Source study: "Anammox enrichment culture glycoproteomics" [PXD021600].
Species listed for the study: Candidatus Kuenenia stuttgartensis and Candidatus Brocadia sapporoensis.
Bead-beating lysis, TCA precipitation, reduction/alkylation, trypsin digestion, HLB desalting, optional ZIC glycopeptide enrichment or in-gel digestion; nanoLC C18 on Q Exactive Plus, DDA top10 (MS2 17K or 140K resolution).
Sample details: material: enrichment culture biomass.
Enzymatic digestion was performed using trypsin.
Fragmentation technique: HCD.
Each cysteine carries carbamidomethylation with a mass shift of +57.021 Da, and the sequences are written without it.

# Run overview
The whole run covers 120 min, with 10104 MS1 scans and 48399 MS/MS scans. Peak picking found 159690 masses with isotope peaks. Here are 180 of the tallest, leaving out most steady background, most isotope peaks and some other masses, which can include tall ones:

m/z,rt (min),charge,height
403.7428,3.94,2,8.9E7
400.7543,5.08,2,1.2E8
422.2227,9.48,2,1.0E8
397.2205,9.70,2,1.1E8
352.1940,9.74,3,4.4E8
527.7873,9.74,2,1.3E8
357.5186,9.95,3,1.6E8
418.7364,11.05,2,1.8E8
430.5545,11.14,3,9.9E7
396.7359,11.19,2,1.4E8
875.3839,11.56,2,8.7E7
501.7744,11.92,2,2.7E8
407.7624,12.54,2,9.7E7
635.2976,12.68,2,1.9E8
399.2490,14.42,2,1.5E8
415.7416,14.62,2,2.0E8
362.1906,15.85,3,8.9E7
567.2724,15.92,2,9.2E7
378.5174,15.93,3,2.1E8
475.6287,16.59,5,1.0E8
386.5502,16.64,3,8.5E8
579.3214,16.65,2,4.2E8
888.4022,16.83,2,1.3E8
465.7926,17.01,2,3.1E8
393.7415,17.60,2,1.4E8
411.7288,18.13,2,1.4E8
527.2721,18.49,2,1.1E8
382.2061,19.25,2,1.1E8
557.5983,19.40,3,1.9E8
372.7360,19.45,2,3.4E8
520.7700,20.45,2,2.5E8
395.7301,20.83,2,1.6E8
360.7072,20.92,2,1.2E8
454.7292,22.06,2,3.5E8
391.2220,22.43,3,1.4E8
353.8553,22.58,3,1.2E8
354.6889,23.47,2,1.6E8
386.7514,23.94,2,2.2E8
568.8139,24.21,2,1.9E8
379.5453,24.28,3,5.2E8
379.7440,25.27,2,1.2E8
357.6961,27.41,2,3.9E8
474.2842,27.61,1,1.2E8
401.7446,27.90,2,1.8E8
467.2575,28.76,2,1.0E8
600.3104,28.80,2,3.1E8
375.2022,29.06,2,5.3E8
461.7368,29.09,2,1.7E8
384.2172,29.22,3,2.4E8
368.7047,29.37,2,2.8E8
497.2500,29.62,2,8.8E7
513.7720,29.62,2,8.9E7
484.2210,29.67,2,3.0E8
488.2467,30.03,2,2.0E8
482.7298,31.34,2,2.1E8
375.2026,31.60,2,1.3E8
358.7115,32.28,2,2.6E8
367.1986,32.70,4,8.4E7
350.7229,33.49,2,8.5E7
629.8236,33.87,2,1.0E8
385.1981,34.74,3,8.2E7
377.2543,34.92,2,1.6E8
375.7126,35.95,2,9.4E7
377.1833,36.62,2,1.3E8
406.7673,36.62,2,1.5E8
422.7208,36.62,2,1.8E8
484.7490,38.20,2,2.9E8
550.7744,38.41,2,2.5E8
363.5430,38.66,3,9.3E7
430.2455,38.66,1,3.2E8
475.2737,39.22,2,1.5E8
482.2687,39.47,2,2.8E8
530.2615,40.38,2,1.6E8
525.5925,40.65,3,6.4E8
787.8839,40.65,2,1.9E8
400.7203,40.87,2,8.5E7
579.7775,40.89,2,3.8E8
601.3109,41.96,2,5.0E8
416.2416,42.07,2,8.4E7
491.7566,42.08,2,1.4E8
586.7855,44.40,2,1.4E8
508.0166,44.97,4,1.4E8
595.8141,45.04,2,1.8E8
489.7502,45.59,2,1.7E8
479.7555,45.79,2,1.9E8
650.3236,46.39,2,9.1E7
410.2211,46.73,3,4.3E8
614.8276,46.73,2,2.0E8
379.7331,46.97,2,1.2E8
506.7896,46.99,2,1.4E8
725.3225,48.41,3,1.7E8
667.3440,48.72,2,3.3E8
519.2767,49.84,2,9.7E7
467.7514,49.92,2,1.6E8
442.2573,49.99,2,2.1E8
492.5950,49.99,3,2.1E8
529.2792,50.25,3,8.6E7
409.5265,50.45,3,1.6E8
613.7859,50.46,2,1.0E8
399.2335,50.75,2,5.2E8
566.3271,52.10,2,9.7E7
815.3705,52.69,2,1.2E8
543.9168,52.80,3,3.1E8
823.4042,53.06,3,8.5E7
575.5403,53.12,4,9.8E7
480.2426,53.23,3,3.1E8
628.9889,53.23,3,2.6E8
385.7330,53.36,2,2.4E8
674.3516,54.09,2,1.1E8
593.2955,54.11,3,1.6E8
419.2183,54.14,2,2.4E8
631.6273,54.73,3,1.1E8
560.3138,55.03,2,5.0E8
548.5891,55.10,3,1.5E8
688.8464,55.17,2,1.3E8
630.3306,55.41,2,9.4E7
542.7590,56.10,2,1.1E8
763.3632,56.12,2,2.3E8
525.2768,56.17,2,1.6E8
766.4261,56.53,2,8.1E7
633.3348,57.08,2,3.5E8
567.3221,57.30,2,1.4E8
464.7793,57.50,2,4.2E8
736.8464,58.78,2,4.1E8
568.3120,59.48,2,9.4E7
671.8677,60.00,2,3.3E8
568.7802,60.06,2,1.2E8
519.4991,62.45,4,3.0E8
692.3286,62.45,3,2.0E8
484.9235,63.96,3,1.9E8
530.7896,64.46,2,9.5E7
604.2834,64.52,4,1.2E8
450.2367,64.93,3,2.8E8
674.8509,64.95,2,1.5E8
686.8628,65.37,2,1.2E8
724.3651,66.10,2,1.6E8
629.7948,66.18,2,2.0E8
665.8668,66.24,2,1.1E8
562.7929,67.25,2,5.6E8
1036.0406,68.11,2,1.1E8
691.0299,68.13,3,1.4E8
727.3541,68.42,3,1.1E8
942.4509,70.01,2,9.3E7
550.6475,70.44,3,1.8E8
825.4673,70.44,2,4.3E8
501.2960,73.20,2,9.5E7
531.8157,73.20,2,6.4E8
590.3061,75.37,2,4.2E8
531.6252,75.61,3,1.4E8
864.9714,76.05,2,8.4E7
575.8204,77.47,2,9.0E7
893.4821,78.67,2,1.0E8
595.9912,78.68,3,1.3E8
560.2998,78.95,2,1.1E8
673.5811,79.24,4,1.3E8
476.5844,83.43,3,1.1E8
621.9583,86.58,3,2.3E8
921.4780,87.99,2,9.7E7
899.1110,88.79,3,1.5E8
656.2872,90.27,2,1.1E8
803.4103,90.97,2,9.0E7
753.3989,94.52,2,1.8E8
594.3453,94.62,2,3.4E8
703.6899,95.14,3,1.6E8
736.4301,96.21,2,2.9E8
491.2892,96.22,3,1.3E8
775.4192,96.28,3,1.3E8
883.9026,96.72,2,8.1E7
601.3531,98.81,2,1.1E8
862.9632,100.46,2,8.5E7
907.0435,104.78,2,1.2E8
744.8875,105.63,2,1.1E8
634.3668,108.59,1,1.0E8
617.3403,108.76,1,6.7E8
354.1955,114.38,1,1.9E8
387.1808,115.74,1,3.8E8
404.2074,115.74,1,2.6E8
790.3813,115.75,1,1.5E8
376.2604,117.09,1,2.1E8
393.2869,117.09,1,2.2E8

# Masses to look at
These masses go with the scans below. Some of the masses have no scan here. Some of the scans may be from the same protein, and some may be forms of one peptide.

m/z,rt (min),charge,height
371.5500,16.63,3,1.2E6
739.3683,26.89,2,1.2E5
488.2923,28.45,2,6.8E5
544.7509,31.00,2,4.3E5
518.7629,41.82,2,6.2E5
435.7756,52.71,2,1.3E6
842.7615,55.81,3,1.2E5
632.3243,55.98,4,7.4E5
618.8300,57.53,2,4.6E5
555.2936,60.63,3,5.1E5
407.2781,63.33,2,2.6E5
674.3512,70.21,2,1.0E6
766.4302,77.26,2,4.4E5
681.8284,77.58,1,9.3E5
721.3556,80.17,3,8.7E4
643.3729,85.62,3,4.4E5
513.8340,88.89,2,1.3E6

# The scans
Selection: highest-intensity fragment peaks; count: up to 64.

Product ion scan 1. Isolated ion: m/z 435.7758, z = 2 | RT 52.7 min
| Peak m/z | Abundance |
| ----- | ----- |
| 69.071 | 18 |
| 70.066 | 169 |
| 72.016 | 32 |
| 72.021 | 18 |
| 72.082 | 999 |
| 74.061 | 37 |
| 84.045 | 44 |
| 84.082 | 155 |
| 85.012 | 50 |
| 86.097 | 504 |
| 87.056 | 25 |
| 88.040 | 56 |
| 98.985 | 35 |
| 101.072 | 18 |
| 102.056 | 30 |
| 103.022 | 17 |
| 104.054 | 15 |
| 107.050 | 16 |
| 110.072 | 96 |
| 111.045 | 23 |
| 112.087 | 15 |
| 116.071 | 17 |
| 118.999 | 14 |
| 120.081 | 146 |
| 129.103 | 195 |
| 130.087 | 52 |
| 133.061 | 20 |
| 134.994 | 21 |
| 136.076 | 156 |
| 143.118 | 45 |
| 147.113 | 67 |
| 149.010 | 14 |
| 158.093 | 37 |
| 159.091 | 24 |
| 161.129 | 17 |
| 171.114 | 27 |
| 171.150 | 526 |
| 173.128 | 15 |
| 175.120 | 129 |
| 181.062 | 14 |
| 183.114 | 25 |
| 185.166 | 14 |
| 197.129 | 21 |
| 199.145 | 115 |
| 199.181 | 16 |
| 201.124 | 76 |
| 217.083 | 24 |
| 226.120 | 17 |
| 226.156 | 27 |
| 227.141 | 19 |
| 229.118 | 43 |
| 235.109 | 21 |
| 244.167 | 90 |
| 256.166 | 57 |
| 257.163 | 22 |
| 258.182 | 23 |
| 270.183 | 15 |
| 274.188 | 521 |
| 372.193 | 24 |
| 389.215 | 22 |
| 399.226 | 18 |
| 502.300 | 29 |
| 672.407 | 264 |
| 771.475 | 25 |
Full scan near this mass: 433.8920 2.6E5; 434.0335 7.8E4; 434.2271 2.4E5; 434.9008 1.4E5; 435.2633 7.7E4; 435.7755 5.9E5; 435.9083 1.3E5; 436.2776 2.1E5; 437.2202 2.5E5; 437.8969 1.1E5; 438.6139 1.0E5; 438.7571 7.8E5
Peptide matches:
* VVGLLDVR (prob. 0.99)
Source protein: DNA gyrase subunit A (gyrA, Q1PZI6, Kuenenia stuttgartiensis)
Fragment assignments: immonium V at 72.082; a2 at 171.150; y2 at 274.188; immonium L/I at 86.097; y6 at 672.407; y1 at 175.120; b2 at 199.145; internal LD-CO at 201.124; b3 at 256.166; immonium D at 88.040; internal GL-CO at 143.118; internal LD at 229.118; y1-NH3 at 158.093; y4 at 502.300; internal GL at 171.114; y7 at 771.475; y3-NH3 at 372.193; y3 at 389.215; y2-NH3 at 257.163; internal GLLD at 399.226; immonium R-NH3 at 112.087; internal VGL at 270.183

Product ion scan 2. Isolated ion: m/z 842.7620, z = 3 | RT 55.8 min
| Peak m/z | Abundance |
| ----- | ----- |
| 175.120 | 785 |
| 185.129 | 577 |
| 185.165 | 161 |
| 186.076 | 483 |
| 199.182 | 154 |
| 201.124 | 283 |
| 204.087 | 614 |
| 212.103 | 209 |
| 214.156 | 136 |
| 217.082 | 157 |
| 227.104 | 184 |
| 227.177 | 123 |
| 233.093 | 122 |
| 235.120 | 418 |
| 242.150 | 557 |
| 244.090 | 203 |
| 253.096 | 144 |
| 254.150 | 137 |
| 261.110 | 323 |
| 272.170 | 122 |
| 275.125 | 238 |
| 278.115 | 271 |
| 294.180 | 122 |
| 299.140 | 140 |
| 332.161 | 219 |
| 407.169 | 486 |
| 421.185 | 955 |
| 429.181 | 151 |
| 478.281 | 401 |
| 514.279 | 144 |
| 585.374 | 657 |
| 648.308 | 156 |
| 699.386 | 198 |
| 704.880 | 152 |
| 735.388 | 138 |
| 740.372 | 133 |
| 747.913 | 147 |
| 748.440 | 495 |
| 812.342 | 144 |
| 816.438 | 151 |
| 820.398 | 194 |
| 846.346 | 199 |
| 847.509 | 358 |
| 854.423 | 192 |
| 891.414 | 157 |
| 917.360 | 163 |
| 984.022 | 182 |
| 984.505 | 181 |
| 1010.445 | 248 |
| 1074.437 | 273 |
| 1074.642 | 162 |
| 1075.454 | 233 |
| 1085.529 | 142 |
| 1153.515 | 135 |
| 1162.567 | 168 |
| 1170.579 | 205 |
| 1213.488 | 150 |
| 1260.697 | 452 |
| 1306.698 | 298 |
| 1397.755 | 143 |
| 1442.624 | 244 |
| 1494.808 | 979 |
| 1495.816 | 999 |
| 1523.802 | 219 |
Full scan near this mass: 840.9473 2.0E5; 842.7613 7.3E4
Peptide matches:
* IAGDTTGNYHPHGEQVVYPTLVR as its M+2 isotope (prob. 0.98)
Source protein: DNA gyrase subunit A (gyrA, Q1PZI6, Kuenenia stuttgartiensis)
Fragment assignments: y13 isotope at 1495.816; y13 at 1494.808; internal PHGE at 421.185; y1 at 175.120; y5 at 585.374; b2 at 185.129; b3 at 242.150; y6 at 748.440; y11 at 1260.697; y7 at 847.509; y21++ at 1170.579; y12++ at 699.386; y9 at 1074.642; internal PHGEQV at 648.308; y14++ at 816.438; y13++ at 747.913; y12 at 1397.755; a3 at 214.156

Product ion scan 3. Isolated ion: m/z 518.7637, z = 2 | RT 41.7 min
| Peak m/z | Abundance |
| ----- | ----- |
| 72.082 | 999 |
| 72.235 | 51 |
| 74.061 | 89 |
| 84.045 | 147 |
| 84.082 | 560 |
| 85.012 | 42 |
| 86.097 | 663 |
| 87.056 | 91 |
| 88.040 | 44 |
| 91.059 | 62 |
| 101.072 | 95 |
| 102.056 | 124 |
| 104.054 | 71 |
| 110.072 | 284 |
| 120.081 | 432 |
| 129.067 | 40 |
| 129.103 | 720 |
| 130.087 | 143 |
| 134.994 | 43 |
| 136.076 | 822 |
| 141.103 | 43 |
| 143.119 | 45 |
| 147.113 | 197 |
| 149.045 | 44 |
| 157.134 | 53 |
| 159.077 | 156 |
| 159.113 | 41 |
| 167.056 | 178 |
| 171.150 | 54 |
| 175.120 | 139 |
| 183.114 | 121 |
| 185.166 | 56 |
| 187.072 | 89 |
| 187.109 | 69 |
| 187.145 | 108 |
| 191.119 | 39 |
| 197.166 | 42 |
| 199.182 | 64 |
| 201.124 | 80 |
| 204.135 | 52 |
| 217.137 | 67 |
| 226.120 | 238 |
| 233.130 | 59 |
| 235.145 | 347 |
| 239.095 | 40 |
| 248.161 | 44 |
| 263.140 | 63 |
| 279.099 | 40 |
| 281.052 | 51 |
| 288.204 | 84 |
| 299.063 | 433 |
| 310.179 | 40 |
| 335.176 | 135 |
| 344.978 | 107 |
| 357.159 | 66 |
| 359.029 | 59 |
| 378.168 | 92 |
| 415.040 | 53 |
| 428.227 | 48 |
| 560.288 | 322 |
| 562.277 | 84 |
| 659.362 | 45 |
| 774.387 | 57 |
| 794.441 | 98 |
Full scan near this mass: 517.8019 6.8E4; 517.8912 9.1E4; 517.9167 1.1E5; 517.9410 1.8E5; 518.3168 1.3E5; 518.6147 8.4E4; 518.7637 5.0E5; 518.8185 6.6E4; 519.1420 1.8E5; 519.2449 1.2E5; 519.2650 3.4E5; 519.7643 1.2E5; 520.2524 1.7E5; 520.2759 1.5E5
Peptide matches:
* VYDVPQMGK (prob. 0.99)
Source protein: DNA gyrase subunit A (gyrA, Q1PZI6, Kuenenia stuttgartiensis)
Fragment assignments: immonium V at 72.082; immonium Y at 136.076; y1-H2O at 129.103; immonium K-NH3 at 84.082; a2 at 235.145; y5 at 560.288; y1 at 147.113; immonium Q-NH3 at 84.045; y1-NH3 at 130.087; y3 at 335.176; immonium Q at 101.072; b3 at 378.168; immonium M at 104.054; y2-NH3 at 187.109; internal PQM at 357.159; b2 at 263.140; y7 at 774.387; y2 at 204.135; y6 at 659.362; immonium D at 88.040

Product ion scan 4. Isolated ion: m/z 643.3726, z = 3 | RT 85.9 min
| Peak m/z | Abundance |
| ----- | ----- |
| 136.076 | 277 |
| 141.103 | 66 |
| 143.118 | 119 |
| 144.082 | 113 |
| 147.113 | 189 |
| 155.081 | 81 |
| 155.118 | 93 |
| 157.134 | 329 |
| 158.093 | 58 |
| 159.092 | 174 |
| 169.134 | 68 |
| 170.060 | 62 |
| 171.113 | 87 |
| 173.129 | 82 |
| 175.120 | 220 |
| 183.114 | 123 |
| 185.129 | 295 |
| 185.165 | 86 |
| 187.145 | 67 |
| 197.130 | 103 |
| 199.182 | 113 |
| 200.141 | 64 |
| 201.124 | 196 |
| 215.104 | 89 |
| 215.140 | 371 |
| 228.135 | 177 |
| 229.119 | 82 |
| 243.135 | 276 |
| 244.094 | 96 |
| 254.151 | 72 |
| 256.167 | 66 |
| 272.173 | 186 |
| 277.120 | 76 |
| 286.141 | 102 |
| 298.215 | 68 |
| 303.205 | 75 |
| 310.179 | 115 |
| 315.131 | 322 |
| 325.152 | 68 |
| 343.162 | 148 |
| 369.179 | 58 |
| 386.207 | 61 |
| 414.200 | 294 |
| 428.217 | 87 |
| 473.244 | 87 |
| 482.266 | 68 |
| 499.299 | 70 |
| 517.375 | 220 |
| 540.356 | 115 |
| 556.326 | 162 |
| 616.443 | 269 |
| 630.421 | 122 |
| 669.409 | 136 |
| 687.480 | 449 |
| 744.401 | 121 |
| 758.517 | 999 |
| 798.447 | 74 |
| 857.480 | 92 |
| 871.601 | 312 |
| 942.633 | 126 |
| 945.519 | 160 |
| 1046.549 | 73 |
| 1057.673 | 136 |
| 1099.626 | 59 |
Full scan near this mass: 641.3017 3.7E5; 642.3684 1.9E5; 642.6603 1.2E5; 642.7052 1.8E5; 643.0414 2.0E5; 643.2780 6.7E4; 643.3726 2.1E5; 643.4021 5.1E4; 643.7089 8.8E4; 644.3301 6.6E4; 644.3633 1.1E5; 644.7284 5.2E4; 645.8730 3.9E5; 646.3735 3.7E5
Peptide matches: unidentified

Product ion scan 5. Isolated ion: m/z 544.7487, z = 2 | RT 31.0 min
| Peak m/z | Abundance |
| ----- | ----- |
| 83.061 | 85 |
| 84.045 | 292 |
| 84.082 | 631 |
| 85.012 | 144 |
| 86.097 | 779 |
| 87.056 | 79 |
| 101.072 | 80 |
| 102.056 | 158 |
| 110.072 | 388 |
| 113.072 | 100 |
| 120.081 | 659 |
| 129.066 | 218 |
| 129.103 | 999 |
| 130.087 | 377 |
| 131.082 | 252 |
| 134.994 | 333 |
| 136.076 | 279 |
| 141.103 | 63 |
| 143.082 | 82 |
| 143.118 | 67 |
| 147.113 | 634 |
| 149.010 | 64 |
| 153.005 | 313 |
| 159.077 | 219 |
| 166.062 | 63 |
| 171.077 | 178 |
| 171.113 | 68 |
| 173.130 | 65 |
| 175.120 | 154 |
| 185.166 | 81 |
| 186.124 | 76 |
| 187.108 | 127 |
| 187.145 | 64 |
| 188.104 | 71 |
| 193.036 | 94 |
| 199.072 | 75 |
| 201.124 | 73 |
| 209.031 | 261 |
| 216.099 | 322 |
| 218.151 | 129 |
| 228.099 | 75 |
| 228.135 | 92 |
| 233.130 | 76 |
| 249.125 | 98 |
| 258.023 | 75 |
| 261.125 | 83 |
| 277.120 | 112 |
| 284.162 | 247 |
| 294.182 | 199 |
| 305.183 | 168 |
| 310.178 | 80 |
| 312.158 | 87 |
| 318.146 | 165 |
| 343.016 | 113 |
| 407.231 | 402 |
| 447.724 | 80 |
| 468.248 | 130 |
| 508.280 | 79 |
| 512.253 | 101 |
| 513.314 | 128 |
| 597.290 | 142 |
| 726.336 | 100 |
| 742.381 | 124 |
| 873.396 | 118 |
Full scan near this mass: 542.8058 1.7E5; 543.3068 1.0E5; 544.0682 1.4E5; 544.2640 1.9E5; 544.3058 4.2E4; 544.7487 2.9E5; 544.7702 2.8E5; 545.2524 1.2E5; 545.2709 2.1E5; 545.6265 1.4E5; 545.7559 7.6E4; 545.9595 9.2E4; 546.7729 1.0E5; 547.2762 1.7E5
Peptide matches:
* TNFEEYSAK (prob. 0.99)
Source protein: DNA gyrase subunit A (gyrA, Q1PZI6, Kuenenia stuttgartiensis)
Fragment assignments: y1-H2O at 129.103; immonium F at 120.081; y1 at 147.113; immonium K-NH3 at 84.082; y1-NH3 at 130.087; b2 at 216.099; immonium E-H2O at 84.045; immonium Y at 136.076; y3 at 305.183; immonium E at 102.056; y5 at 597.290; y4 at 468.248; y2 at 218.151; y7 at 873.396; y6 at 726.336; immonium N at 87.056; b2-NH3 at 199.072; y2-NH3 at 201.124; a2 at 188.104

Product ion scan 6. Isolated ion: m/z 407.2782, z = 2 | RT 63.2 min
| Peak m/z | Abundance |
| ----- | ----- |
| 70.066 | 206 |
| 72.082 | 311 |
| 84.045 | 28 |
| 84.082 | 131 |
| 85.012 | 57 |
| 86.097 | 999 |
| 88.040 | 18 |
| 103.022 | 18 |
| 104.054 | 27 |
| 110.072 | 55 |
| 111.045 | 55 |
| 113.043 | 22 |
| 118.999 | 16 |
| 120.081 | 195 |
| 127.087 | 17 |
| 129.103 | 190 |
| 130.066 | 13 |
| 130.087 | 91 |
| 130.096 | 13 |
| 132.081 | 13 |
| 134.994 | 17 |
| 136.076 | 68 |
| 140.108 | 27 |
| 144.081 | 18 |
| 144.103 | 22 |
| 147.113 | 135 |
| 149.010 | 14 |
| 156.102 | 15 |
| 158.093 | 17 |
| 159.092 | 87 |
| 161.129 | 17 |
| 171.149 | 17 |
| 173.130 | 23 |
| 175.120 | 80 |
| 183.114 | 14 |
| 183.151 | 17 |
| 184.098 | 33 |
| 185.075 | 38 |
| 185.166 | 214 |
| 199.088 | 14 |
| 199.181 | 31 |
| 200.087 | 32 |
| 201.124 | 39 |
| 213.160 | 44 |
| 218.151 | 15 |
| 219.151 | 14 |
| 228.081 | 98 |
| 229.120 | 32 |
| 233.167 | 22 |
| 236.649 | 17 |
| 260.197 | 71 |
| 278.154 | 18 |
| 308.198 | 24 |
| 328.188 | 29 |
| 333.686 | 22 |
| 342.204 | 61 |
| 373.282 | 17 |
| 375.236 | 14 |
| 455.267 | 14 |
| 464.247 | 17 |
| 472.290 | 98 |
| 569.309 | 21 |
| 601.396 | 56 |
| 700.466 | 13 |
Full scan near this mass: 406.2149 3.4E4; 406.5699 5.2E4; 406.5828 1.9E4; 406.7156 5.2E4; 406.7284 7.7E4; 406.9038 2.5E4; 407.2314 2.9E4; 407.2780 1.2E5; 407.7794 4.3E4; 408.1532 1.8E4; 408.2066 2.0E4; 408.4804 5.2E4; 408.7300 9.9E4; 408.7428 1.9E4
Peptide matches:
* LVLDIIK (prob. 0.95)
Source protein: DNA gyrase subunit A (gyrA, Q1PZI6, Kuenenia stuttgartiensis)
Fragment assignments: immonium L/I at 86.097; immonium V at 72.082; a2 at 185.166; y1-H2O at 129.103; y1 at 147.113; immonium K-NH3 at 84.082; y1-NH3 at 130.087; y2 at 260.197; internal LDI at 342.204; y5 at 601.396; b2 at 213.160; internal LD-CO at 201.124; internal LD at 229.120; internal VLD at 328.188; immonium D at 88.040; y3 at 373.282; y6 at 700.466

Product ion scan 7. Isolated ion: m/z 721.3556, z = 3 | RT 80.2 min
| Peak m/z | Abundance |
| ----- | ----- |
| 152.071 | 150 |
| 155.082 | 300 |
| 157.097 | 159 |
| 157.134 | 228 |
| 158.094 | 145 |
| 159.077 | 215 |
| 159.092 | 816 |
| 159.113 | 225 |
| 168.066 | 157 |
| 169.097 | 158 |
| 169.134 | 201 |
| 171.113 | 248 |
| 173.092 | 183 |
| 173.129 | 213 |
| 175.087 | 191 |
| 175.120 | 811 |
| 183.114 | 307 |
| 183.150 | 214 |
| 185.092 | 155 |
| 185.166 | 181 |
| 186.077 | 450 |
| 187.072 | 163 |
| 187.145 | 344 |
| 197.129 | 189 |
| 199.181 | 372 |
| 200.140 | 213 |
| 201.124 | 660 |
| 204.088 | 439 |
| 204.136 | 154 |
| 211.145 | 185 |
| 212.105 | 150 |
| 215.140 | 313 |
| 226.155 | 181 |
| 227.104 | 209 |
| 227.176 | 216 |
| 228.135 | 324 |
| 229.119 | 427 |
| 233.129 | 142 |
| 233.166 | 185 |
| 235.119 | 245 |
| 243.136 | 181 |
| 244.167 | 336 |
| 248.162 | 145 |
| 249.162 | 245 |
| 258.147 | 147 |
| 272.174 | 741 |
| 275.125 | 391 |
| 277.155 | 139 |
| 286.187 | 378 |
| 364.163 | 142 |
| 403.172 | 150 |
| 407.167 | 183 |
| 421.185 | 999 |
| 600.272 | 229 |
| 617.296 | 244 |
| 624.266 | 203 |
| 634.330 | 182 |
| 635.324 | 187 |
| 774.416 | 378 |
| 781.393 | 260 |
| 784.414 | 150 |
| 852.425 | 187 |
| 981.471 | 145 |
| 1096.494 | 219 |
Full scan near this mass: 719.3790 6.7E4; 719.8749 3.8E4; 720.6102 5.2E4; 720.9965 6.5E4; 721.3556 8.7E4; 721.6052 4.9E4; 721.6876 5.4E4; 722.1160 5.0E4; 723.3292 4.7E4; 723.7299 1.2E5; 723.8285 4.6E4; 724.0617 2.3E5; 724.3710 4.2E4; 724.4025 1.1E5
Peptide matches: unknown

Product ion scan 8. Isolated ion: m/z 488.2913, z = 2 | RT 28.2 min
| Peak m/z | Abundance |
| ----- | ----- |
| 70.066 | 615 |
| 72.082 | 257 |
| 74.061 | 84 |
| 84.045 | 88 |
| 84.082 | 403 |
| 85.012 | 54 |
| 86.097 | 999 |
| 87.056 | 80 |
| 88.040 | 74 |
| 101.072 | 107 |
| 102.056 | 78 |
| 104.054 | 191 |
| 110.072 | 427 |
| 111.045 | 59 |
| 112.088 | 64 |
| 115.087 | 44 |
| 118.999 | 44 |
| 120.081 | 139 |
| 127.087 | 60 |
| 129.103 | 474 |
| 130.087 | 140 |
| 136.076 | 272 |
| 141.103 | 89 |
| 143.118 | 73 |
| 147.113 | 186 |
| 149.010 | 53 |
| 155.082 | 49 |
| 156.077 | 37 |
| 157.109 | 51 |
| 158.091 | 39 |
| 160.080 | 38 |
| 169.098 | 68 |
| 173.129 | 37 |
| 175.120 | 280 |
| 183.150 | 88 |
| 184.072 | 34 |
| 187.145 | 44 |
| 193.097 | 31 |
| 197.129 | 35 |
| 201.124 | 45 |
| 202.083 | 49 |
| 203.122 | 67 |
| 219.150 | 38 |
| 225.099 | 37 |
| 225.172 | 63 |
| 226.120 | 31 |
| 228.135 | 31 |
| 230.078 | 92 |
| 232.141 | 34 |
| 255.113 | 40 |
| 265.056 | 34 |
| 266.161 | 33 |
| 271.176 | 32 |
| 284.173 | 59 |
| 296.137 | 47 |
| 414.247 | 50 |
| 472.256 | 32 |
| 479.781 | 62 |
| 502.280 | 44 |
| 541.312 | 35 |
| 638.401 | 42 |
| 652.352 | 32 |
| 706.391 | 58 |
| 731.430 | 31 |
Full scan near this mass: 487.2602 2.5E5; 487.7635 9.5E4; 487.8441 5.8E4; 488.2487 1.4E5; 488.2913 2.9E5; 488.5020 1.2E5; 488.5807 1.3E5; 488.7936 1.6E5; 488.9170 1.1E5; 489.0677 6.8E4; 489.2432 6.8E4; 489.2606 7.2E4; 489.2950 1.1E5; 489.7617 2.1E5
Peptide matches:
* RLPLSAYR (prob. 0.15)
* RLPIASYR (prob. 0.10)
More than one sequence is compatible with the scan.
Source protein: DNA gyrase subunit A (gyrA, Q1PZI6, Kuenenia stuttgartiensis), if the peptide is right
Fragment assignments for the first candidate: immonium L/I at 86.097; immonium P at 70.066; y1 at 175.120; immonium Y at 136.076; immonium R-NH3 at 112.088; parent-NH3++ at 479.781; y6 at 706.391; y1-H2O at 157.109; b6 at 638.401; y1-NH3 at 158.091

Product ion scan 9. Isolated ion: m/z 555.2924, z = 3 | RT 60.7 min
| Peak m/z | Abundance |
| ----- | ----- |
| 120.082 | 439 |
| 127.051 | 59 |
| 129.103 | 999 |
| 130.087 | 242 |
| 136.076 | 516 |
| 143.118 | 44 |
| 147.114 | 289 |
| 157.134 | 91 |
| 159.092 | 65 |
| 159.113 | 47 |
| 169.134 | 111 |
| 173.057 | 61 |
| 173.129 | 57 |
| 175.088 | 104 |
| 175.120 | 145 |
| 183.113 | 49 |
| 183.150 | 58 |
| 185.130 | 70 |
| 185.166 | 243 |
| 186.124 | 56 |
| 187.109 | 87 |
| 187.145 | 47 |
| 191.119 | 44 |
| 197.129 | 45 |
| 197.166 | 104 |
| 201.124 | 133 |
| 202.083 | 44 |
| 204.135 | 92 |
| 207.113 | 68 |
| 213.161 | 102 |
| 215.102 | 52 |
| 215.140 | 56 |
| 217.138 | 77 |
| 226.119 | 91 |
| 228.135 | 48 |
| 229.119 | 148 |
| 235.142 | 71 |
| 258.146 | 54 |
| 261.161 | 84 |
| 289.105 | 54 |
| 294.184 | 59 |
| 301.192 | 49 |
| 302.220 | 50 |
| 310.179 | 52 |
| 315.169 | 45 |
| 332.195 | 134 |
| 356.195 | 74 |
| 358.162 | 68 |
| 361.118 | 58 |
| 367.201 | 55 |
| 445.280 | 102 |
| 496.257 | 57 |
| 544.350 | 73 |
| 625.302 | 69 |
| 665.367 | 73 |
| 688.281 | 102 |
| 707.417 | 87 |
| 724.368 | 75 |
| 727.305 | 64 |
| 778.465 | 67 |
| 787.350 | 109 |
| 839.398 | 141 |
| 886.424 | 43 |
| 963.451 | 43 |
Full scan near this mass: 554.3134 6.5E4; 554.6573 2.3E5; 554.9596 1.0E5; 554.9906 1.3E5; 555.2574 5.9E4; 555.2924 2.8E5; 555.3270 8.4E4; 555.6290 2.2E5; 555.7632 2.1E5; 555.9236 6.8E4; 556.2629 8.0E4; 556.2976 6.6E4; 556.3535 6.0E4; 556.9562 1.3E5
Peptide matches:
* KGEDEEVVLNQLYK (prob. 0.99)
Source protein: DNA gyrase subunit A (gyrA, Q1PZI6, Kuenenia stuttgartiensis)
Fragment assignments: y1-H2O at 129.103; immonium Y at 136.076; y1 at 147.114; y1-NH3 at 130.087; b7 at 787.350; b6 at 688.281; internal LNQ at 356.195; y5 at 665.367; internal EEV at 358.162; b2 at 186.124; y2 at 310.179; b3 at 315.169; b8 at 886.424
Likely interfering peptide: KIVEELDKYVIGQK, 3+, precursor 554.66. Ions: y3 at 332.195; y4 at 445.280; y5 at 544.350; y6 at 707.417

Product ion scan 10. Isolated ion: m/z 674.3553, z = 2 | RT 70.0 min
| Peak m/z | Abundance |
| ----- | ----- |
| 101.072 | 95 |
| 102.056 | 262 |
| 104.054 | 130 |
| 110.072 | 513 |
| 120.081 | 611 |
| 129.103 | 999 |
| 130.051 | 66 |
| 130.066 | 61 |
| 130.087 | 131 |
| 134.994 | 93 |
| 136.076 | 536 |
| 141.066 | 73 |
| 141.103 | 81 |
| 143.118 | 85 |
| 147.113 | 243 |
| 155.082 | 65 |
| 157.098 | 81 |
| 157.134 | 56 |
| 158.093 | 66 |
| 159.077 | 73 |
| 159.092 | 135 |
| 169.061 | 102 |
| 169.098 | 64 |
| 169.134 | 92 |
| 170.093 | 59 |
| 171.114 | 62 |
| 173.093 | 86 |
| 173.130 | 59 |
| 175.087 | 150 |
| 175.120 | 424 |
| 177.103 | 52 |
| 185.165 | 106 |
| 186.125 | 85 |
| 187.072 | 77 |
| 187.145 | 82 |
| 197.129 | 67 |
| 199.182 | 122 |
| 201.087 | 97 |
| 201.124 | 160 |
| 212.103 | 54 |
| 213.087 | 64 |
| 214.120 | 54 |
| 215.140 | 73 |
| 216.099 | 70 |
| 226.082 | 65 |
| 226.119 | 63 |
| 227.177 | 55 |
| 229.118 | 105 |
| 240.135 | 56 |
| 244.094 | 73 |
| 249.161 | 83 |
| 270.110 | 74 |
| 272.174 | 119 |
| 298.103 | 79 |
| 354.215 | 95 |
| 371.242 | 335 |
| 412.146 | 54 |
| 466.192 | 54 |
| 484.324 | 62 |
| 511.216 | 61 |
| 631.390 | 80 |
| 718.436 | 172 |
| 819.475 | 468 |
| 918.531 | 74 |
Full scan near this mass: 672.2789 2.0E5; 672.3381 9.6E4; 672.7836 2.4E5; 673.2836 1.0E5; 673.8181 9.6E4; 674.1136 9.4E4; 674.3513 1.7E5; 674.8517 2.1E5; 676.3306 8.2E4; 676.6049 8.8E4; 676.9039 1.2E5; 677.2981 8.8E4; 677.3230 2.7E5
Peptide matches:
* EGENVTSFIPVR (prob. 0.99)
Source protein: DNA gyrase subunit A (gyrA, Q1PZI6, Kuenenia stuttgartiensis)
Fragment assignments: immonium F at 120.081; y7 at 819.475; y1 at 175.120; y3 at 371.242; a1 at 102.056; y6 at 718.436; b2-H2O at 169.061; y3-NH3 at 354.215; y5 at 631.390; b3-H2O at 298.103; b2 at 187.072; y8 at 918.531; a2 at 159.077; y1-NH3 at 158.093; y4 at 484.324; b5-H2O at 511.216; b4-H2O at 412.146

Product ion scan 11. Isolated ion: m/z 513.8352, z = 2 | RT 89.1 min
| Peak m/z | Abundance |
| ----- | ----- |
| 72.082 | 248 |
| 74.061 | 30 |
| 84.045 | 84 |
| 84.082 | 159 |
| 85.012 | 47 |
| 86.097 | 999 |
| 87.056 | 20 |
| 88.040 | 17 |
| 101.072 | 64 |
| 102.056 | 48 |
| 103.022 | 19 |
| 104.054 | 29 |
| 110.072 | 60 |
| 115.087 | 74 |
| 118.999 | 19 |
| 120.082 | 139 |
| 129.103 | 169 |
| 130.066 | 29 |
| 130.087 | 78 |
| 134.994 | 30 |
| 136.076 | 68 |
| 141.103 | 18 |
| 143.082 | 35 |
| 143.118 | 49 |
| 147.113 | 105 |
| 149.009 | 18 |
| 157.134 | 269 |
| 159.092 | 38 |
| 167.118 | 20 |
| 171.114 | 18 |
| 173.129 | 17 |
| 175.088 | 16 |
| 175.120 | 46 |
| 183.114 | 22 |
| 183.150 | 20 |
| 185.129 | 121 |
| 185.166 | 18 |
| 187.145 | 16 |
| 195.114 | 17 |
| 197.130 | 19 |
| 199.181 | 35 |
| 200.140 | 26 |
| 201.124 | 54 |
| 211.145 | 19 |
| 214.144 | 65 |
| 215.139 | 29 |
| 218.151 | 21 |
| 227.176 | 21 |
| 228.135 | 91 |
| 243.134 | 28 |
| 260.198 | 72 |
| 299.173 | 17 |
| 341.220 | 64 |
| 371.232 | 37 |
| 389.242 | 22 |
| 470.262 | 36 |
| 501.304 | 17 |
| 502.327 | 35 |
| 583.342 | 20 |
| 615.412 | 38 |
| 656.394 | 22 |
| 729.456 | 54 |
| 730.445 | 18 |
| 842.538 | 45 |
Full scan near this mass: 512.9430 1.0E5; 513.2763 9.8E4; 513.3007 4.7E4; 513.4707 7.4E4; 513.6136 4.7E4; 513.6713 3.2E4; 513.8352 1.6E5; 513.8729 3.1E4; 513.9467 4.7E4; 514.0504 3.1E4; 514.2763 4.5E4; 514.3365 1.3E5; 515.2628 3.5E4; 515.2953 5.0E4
Peptide matches:
* ALINLLELK (prob. 0.99)
Source protein: DNA gyrase subunit A (gyrA, Q1PZI6, Kuenenia stuttgartiensis)
Fragment assignments: immonium L/I at 86.097; a2 at 157.134; y1-H2O at 129.103; immonium K-NH3 at 84.082; b2 at 185.129; y1 at 147.113; internal IN at 228.135; immonium E-H2O at 84.045; y1-NH3 at 130.087; y2 at 260.198; internal LIN at 341.220; y6 at 729.456; immonium E at 102.056; y7 at 842.538; y5 at 615.412; y3-H2O at 371.232; internal NLLE at 470.262; y4 at 502.327; internal LI-CO at 199.181; internal LE-CO at 215.139; internal LE at 243.134; internal IN-CO at 200.140; y3 at 389.242; internal LI at 227.176; immonium N at 87.056; b2-H2O at 167.118

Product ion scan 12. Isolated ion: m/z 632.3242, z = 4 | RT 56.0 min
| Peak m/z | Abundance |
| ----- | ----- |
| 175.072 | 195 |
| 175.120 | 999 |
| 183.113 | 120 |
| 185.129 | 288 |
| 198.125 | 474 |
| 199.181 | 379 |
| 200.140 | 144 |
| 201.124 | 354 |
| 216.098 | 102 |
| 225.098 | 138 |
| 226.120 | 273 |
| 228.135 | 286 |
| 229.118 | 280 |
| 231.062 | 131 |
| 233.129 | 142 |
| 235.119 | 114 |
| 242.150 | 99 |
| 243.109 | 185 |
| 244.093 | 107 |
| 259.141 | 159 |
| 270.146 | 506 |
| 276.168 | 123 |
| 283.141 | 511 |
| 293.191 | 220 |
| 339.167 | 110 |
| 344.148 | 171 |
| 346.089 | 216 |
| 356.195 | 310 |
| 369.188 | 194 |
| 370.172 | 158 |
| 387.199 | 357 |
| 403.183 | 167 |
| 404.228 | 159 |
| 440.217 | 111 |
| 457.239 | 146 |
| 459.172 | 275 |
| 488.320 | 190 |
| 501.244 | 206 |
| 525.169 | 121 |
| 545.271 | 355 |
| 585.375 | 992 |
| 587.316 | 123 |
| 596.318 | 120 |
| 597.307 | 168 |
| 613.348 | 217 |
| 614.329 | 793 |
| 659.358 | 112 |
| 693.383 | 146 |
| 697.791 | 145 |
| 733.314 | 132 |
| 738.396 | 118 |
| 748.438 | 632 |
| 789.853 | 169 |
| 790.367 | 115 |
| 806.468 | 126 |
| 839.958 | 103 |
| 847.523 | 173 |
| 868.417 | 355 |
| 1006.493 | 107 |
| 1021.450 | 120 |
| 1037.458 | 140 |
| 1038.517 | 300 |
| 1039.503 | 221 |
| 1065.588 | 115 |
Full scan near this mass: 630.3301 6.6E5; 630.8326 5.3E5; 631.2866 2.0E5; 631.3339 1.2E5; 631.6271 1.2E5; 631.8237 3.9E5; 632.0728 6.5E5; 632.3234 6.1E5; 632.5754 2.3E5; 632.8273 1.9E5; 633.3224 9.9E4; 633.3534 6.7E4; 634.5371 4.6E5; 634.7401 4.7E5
Peptide matches:
* IAGDTTGNYHPHGEQVVYPTLVR as its M+2 isotope (prob. 0.90)
Source protein: DNA gyrase subunit A (gyrA, Q1PZI6, Kuenenia stuttgartiensis)
Fragment assignments: y1 at 175.120; y5 at 585.375; y6 at 748.438; b2 at 185.129; y5++ at 293.191; y4 at 488.320; b15++ at 789.853; b5-H2O at 440.217; b4-H2O at 339.167; internal AGD at 244.093; b3 at 242.150

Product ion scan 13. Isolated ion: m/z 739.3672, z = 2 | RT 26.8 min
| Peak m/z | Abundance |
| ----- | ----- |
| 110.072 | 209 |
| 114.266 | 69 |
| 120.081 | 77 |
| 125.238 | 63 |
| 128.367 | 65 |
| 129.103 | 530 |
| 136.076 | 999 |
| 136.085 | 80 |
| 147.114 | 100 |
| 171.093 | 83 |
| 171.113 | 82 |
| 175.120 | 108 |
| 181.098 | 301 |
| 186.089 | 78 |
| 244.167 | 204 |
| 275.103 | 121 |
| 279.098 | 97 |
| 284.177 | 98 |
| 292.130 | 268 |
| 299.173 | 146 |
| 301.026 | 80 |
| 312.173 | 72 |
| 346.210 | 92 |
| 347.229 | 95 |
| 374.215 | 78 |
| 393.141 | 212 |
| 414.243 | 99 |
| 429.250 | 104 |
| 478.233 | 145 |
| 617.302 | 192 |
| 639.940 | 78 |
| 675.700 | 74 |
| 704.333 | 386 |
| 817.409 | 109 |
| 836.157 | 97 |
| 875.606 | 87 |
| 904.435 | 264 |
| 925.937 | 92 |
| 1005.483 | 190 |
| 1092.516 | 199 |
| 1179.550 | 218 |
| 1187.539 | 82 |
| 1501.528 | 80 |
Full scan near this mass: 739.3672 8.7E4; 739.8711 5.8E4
Peptide matches:
* LGQSSTSLSGGEAQR (prob. 0.99)
Source protein: UvrABC system protein A (uvrA_2, A0A2C9CIN9, Kuenenia stuttgartiensis)
Fragment assignments: y7 at 704.333; y9 at 904.435; y12 at 1179.550; y11 at 1092.516; y6 at 617.302; y10 at 1005.483; b3 at 299.173; y8 at 817.409; y1 at 175.120; b2 at 171.113; y3 at 374.215

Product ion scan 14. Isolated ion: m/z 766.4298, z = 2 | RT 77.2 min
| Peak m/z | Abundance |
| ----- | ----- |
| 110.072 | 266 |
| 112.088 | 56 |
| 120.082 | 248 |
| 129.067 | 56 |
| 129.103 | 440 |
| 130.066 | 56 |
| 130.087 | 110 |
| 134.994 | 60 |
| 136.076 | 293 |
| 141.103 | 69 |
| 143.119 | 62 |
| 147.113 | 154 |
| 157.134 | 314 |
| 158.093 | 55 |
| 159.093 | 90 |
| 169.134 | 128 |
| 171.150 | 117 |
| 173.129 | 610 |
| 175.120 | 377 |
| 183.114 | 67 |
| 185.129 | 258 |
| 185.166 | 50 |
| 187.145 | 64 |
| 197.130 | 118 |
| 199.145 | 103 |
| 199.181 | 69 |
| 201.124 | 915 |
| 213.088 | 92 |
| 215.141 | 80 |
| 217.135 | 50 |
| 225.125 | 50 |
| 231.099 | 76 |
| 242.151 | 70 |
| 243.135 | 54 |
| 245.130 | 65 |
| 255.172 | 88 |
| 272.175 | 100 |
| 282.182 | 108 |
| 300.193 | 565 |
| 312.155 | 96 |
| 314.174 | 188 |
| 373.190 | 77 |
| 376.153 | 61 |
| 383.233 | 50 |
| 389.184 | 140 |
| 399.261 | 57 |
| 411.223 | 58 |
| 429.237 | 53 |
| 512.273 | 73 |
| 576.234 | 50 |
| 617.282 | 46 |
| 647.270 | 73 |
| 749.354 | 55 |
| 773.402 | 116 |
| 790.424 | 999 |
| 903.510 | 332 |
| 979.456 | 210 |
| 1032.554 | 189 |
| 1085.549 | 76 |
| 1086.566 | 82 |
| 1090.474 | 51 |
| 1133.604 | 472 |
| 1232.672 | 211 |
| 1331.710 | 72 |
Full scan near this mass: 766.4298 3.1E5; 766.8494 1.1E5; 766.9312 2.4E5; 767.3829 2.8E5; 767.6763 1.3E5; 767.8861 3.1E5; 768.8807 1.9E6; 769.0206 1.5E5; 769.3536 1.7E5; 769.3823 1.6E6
Peptide matches:
* SIVVTEIPYQLNR (prob. 0.99)
Source protein: DNA gyrase subunit A (gyrA, Q1PZI6, Kuenenia stuttgartiensis)
Fragment assignments: y6 at 790.424; b2 at 201.124; a2 at 173.129; b3 at 300.193; y9 at 1133.604; y1 at 175.120; y7 at 903.510; immonium Y at 136.076; y10 at 1232.672; y8 at 1032.554; internal PYQ at 389.184; internal VV-CO at 171.150; y6-NH3 at 773.402; b3-H2O at 282.182; internal VV at 199.145; internal TE-H2O at 213.088; internal EI-CO at 215.141; internal TE at 231.099; internal QL at 242.151; b2-H2O at 183.114; b4 at 399.261; immonium R-NH3 at 112.088; y1-NH3 at 158.093; internal EI at 243.135; internal VVTE at 429.237; internal EI-H2O at 225.125

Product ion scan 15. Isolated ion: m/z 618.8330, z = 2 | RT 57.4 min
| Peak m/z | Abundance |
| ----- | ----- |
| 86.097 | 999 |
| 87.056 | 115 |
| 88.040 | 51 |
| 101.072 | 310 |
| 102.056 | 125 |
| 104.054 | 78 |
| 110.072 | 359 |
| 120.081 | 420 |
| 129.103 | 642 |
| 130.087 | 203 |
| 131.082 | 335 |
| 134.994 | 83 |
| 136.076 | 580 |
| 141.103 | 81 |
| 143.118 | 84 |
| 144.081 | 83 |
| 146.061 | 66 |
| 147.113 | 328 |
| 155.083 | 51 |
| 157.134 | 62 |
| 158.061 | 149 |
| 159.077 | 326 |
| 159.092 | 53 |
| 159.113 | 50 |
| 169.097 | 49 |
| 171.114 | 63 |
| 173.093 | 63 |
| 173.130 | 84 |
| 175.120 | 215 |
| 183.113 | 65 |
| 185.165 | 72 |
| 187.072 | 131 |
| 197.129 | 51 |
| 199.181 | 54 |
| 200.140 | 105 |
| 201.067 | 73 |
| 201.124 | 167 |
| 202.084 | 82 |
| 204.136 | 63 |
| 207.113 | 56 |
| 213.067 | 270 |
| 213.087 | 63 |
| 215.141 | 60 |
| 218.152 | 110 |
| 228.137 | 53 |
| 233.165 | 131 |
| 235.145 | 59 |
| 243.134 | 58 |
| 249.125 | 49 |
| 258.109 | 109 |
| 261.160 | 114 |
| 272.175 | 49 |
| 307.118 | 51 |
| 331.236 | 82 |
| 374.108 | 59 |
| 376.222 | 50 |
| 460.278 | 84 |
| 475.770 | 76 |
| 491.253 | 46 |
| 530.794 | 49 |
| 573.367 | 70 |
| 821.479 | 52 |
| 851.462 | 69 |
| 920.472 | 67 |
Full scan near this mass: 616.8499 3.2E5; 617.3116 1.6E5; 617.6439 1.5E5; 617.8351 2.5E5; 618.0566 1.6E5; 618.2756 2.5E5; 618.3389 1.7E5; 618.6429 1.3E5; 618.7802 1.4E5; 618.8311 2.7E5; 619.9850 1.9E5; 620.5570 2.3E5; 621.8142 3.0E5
Peptide matches:
* SAQETFIEIAK (prob. 0.99)
Source protein: Thymidylate kinase (tmk, Q1PY20, Kuenenia stuttgartiensis)
Fragment assignments: immonium L/I at 86.097; y1-H2O at 129.103; immonium F at 120.081; a2 at 131.082; y1 at 147.113; b2 at 159.077; immonium Q at 101.072; y1-NH3 at 130.087; y2-NH3 at 201.124; immonium E at 102.056; y2 at 218.152; y2-H2O at 200.140; y4 at 460.278; y3 at 331.236; y8++ at 475.770; y5 at 573.367; y7 at 821.479; y9-H2O++ at 530.794; internal ETFI at 491.253

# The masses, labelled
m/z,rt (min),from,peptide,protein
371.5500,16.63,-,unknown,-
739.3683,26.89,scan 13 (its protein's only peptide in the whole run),LGQSSTSLSGGEAQR,UvrABC system protein A (A0A2C9CIN9) (rests on one peptide)
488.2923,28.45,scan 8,RLPLSAYR (only a guess),"gyrA, if the peptide is right"
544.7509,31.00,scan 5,TNFEEYSAK,gyrA
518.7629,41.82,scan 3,VYDVPQMGK,gyrA
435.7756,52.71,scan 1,VVGLLDVR,gyrA
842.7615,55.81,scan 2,IAGDTTGNYHPHGEQVVYPTLVR as its M+2 isotope,gyrA
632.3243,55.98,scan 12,IAGDTTGNYHPHGEQVVYPTLVR as its M+2 isotope,gyrA
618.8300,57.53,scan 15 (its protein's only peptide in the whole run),SAQETFIEIAK,tmk (rests on one peptide)
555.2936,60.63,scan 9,KGEDEEVVLNQLYK,gyrA
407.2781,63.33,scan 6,LVLDIIK,gyrA
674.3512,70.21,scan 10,EGENVTSFIPVR,gyrA
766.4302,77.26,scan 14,SIVVTEIPYQLNR,gyrA
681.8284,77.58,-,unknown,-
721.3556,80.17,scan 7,unknown,-
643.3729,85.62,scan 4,unknown,-
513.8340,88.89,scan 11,ALINLLELK,gyrA

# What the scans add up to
- Scans 1, 2, 3, 5, 6, 9, 10, 11, 12 and 14: 9 peptides of DNA gyrase subunit A (gyrA, Q1PZI6, Kuenenia stuttgartiensis). These scans cover residues 69-91, 257-269, 308-321, 462-468, 569-577, 583-603, 720-728 and 747-754 of its 838 residues. Scan 8 may belong here too.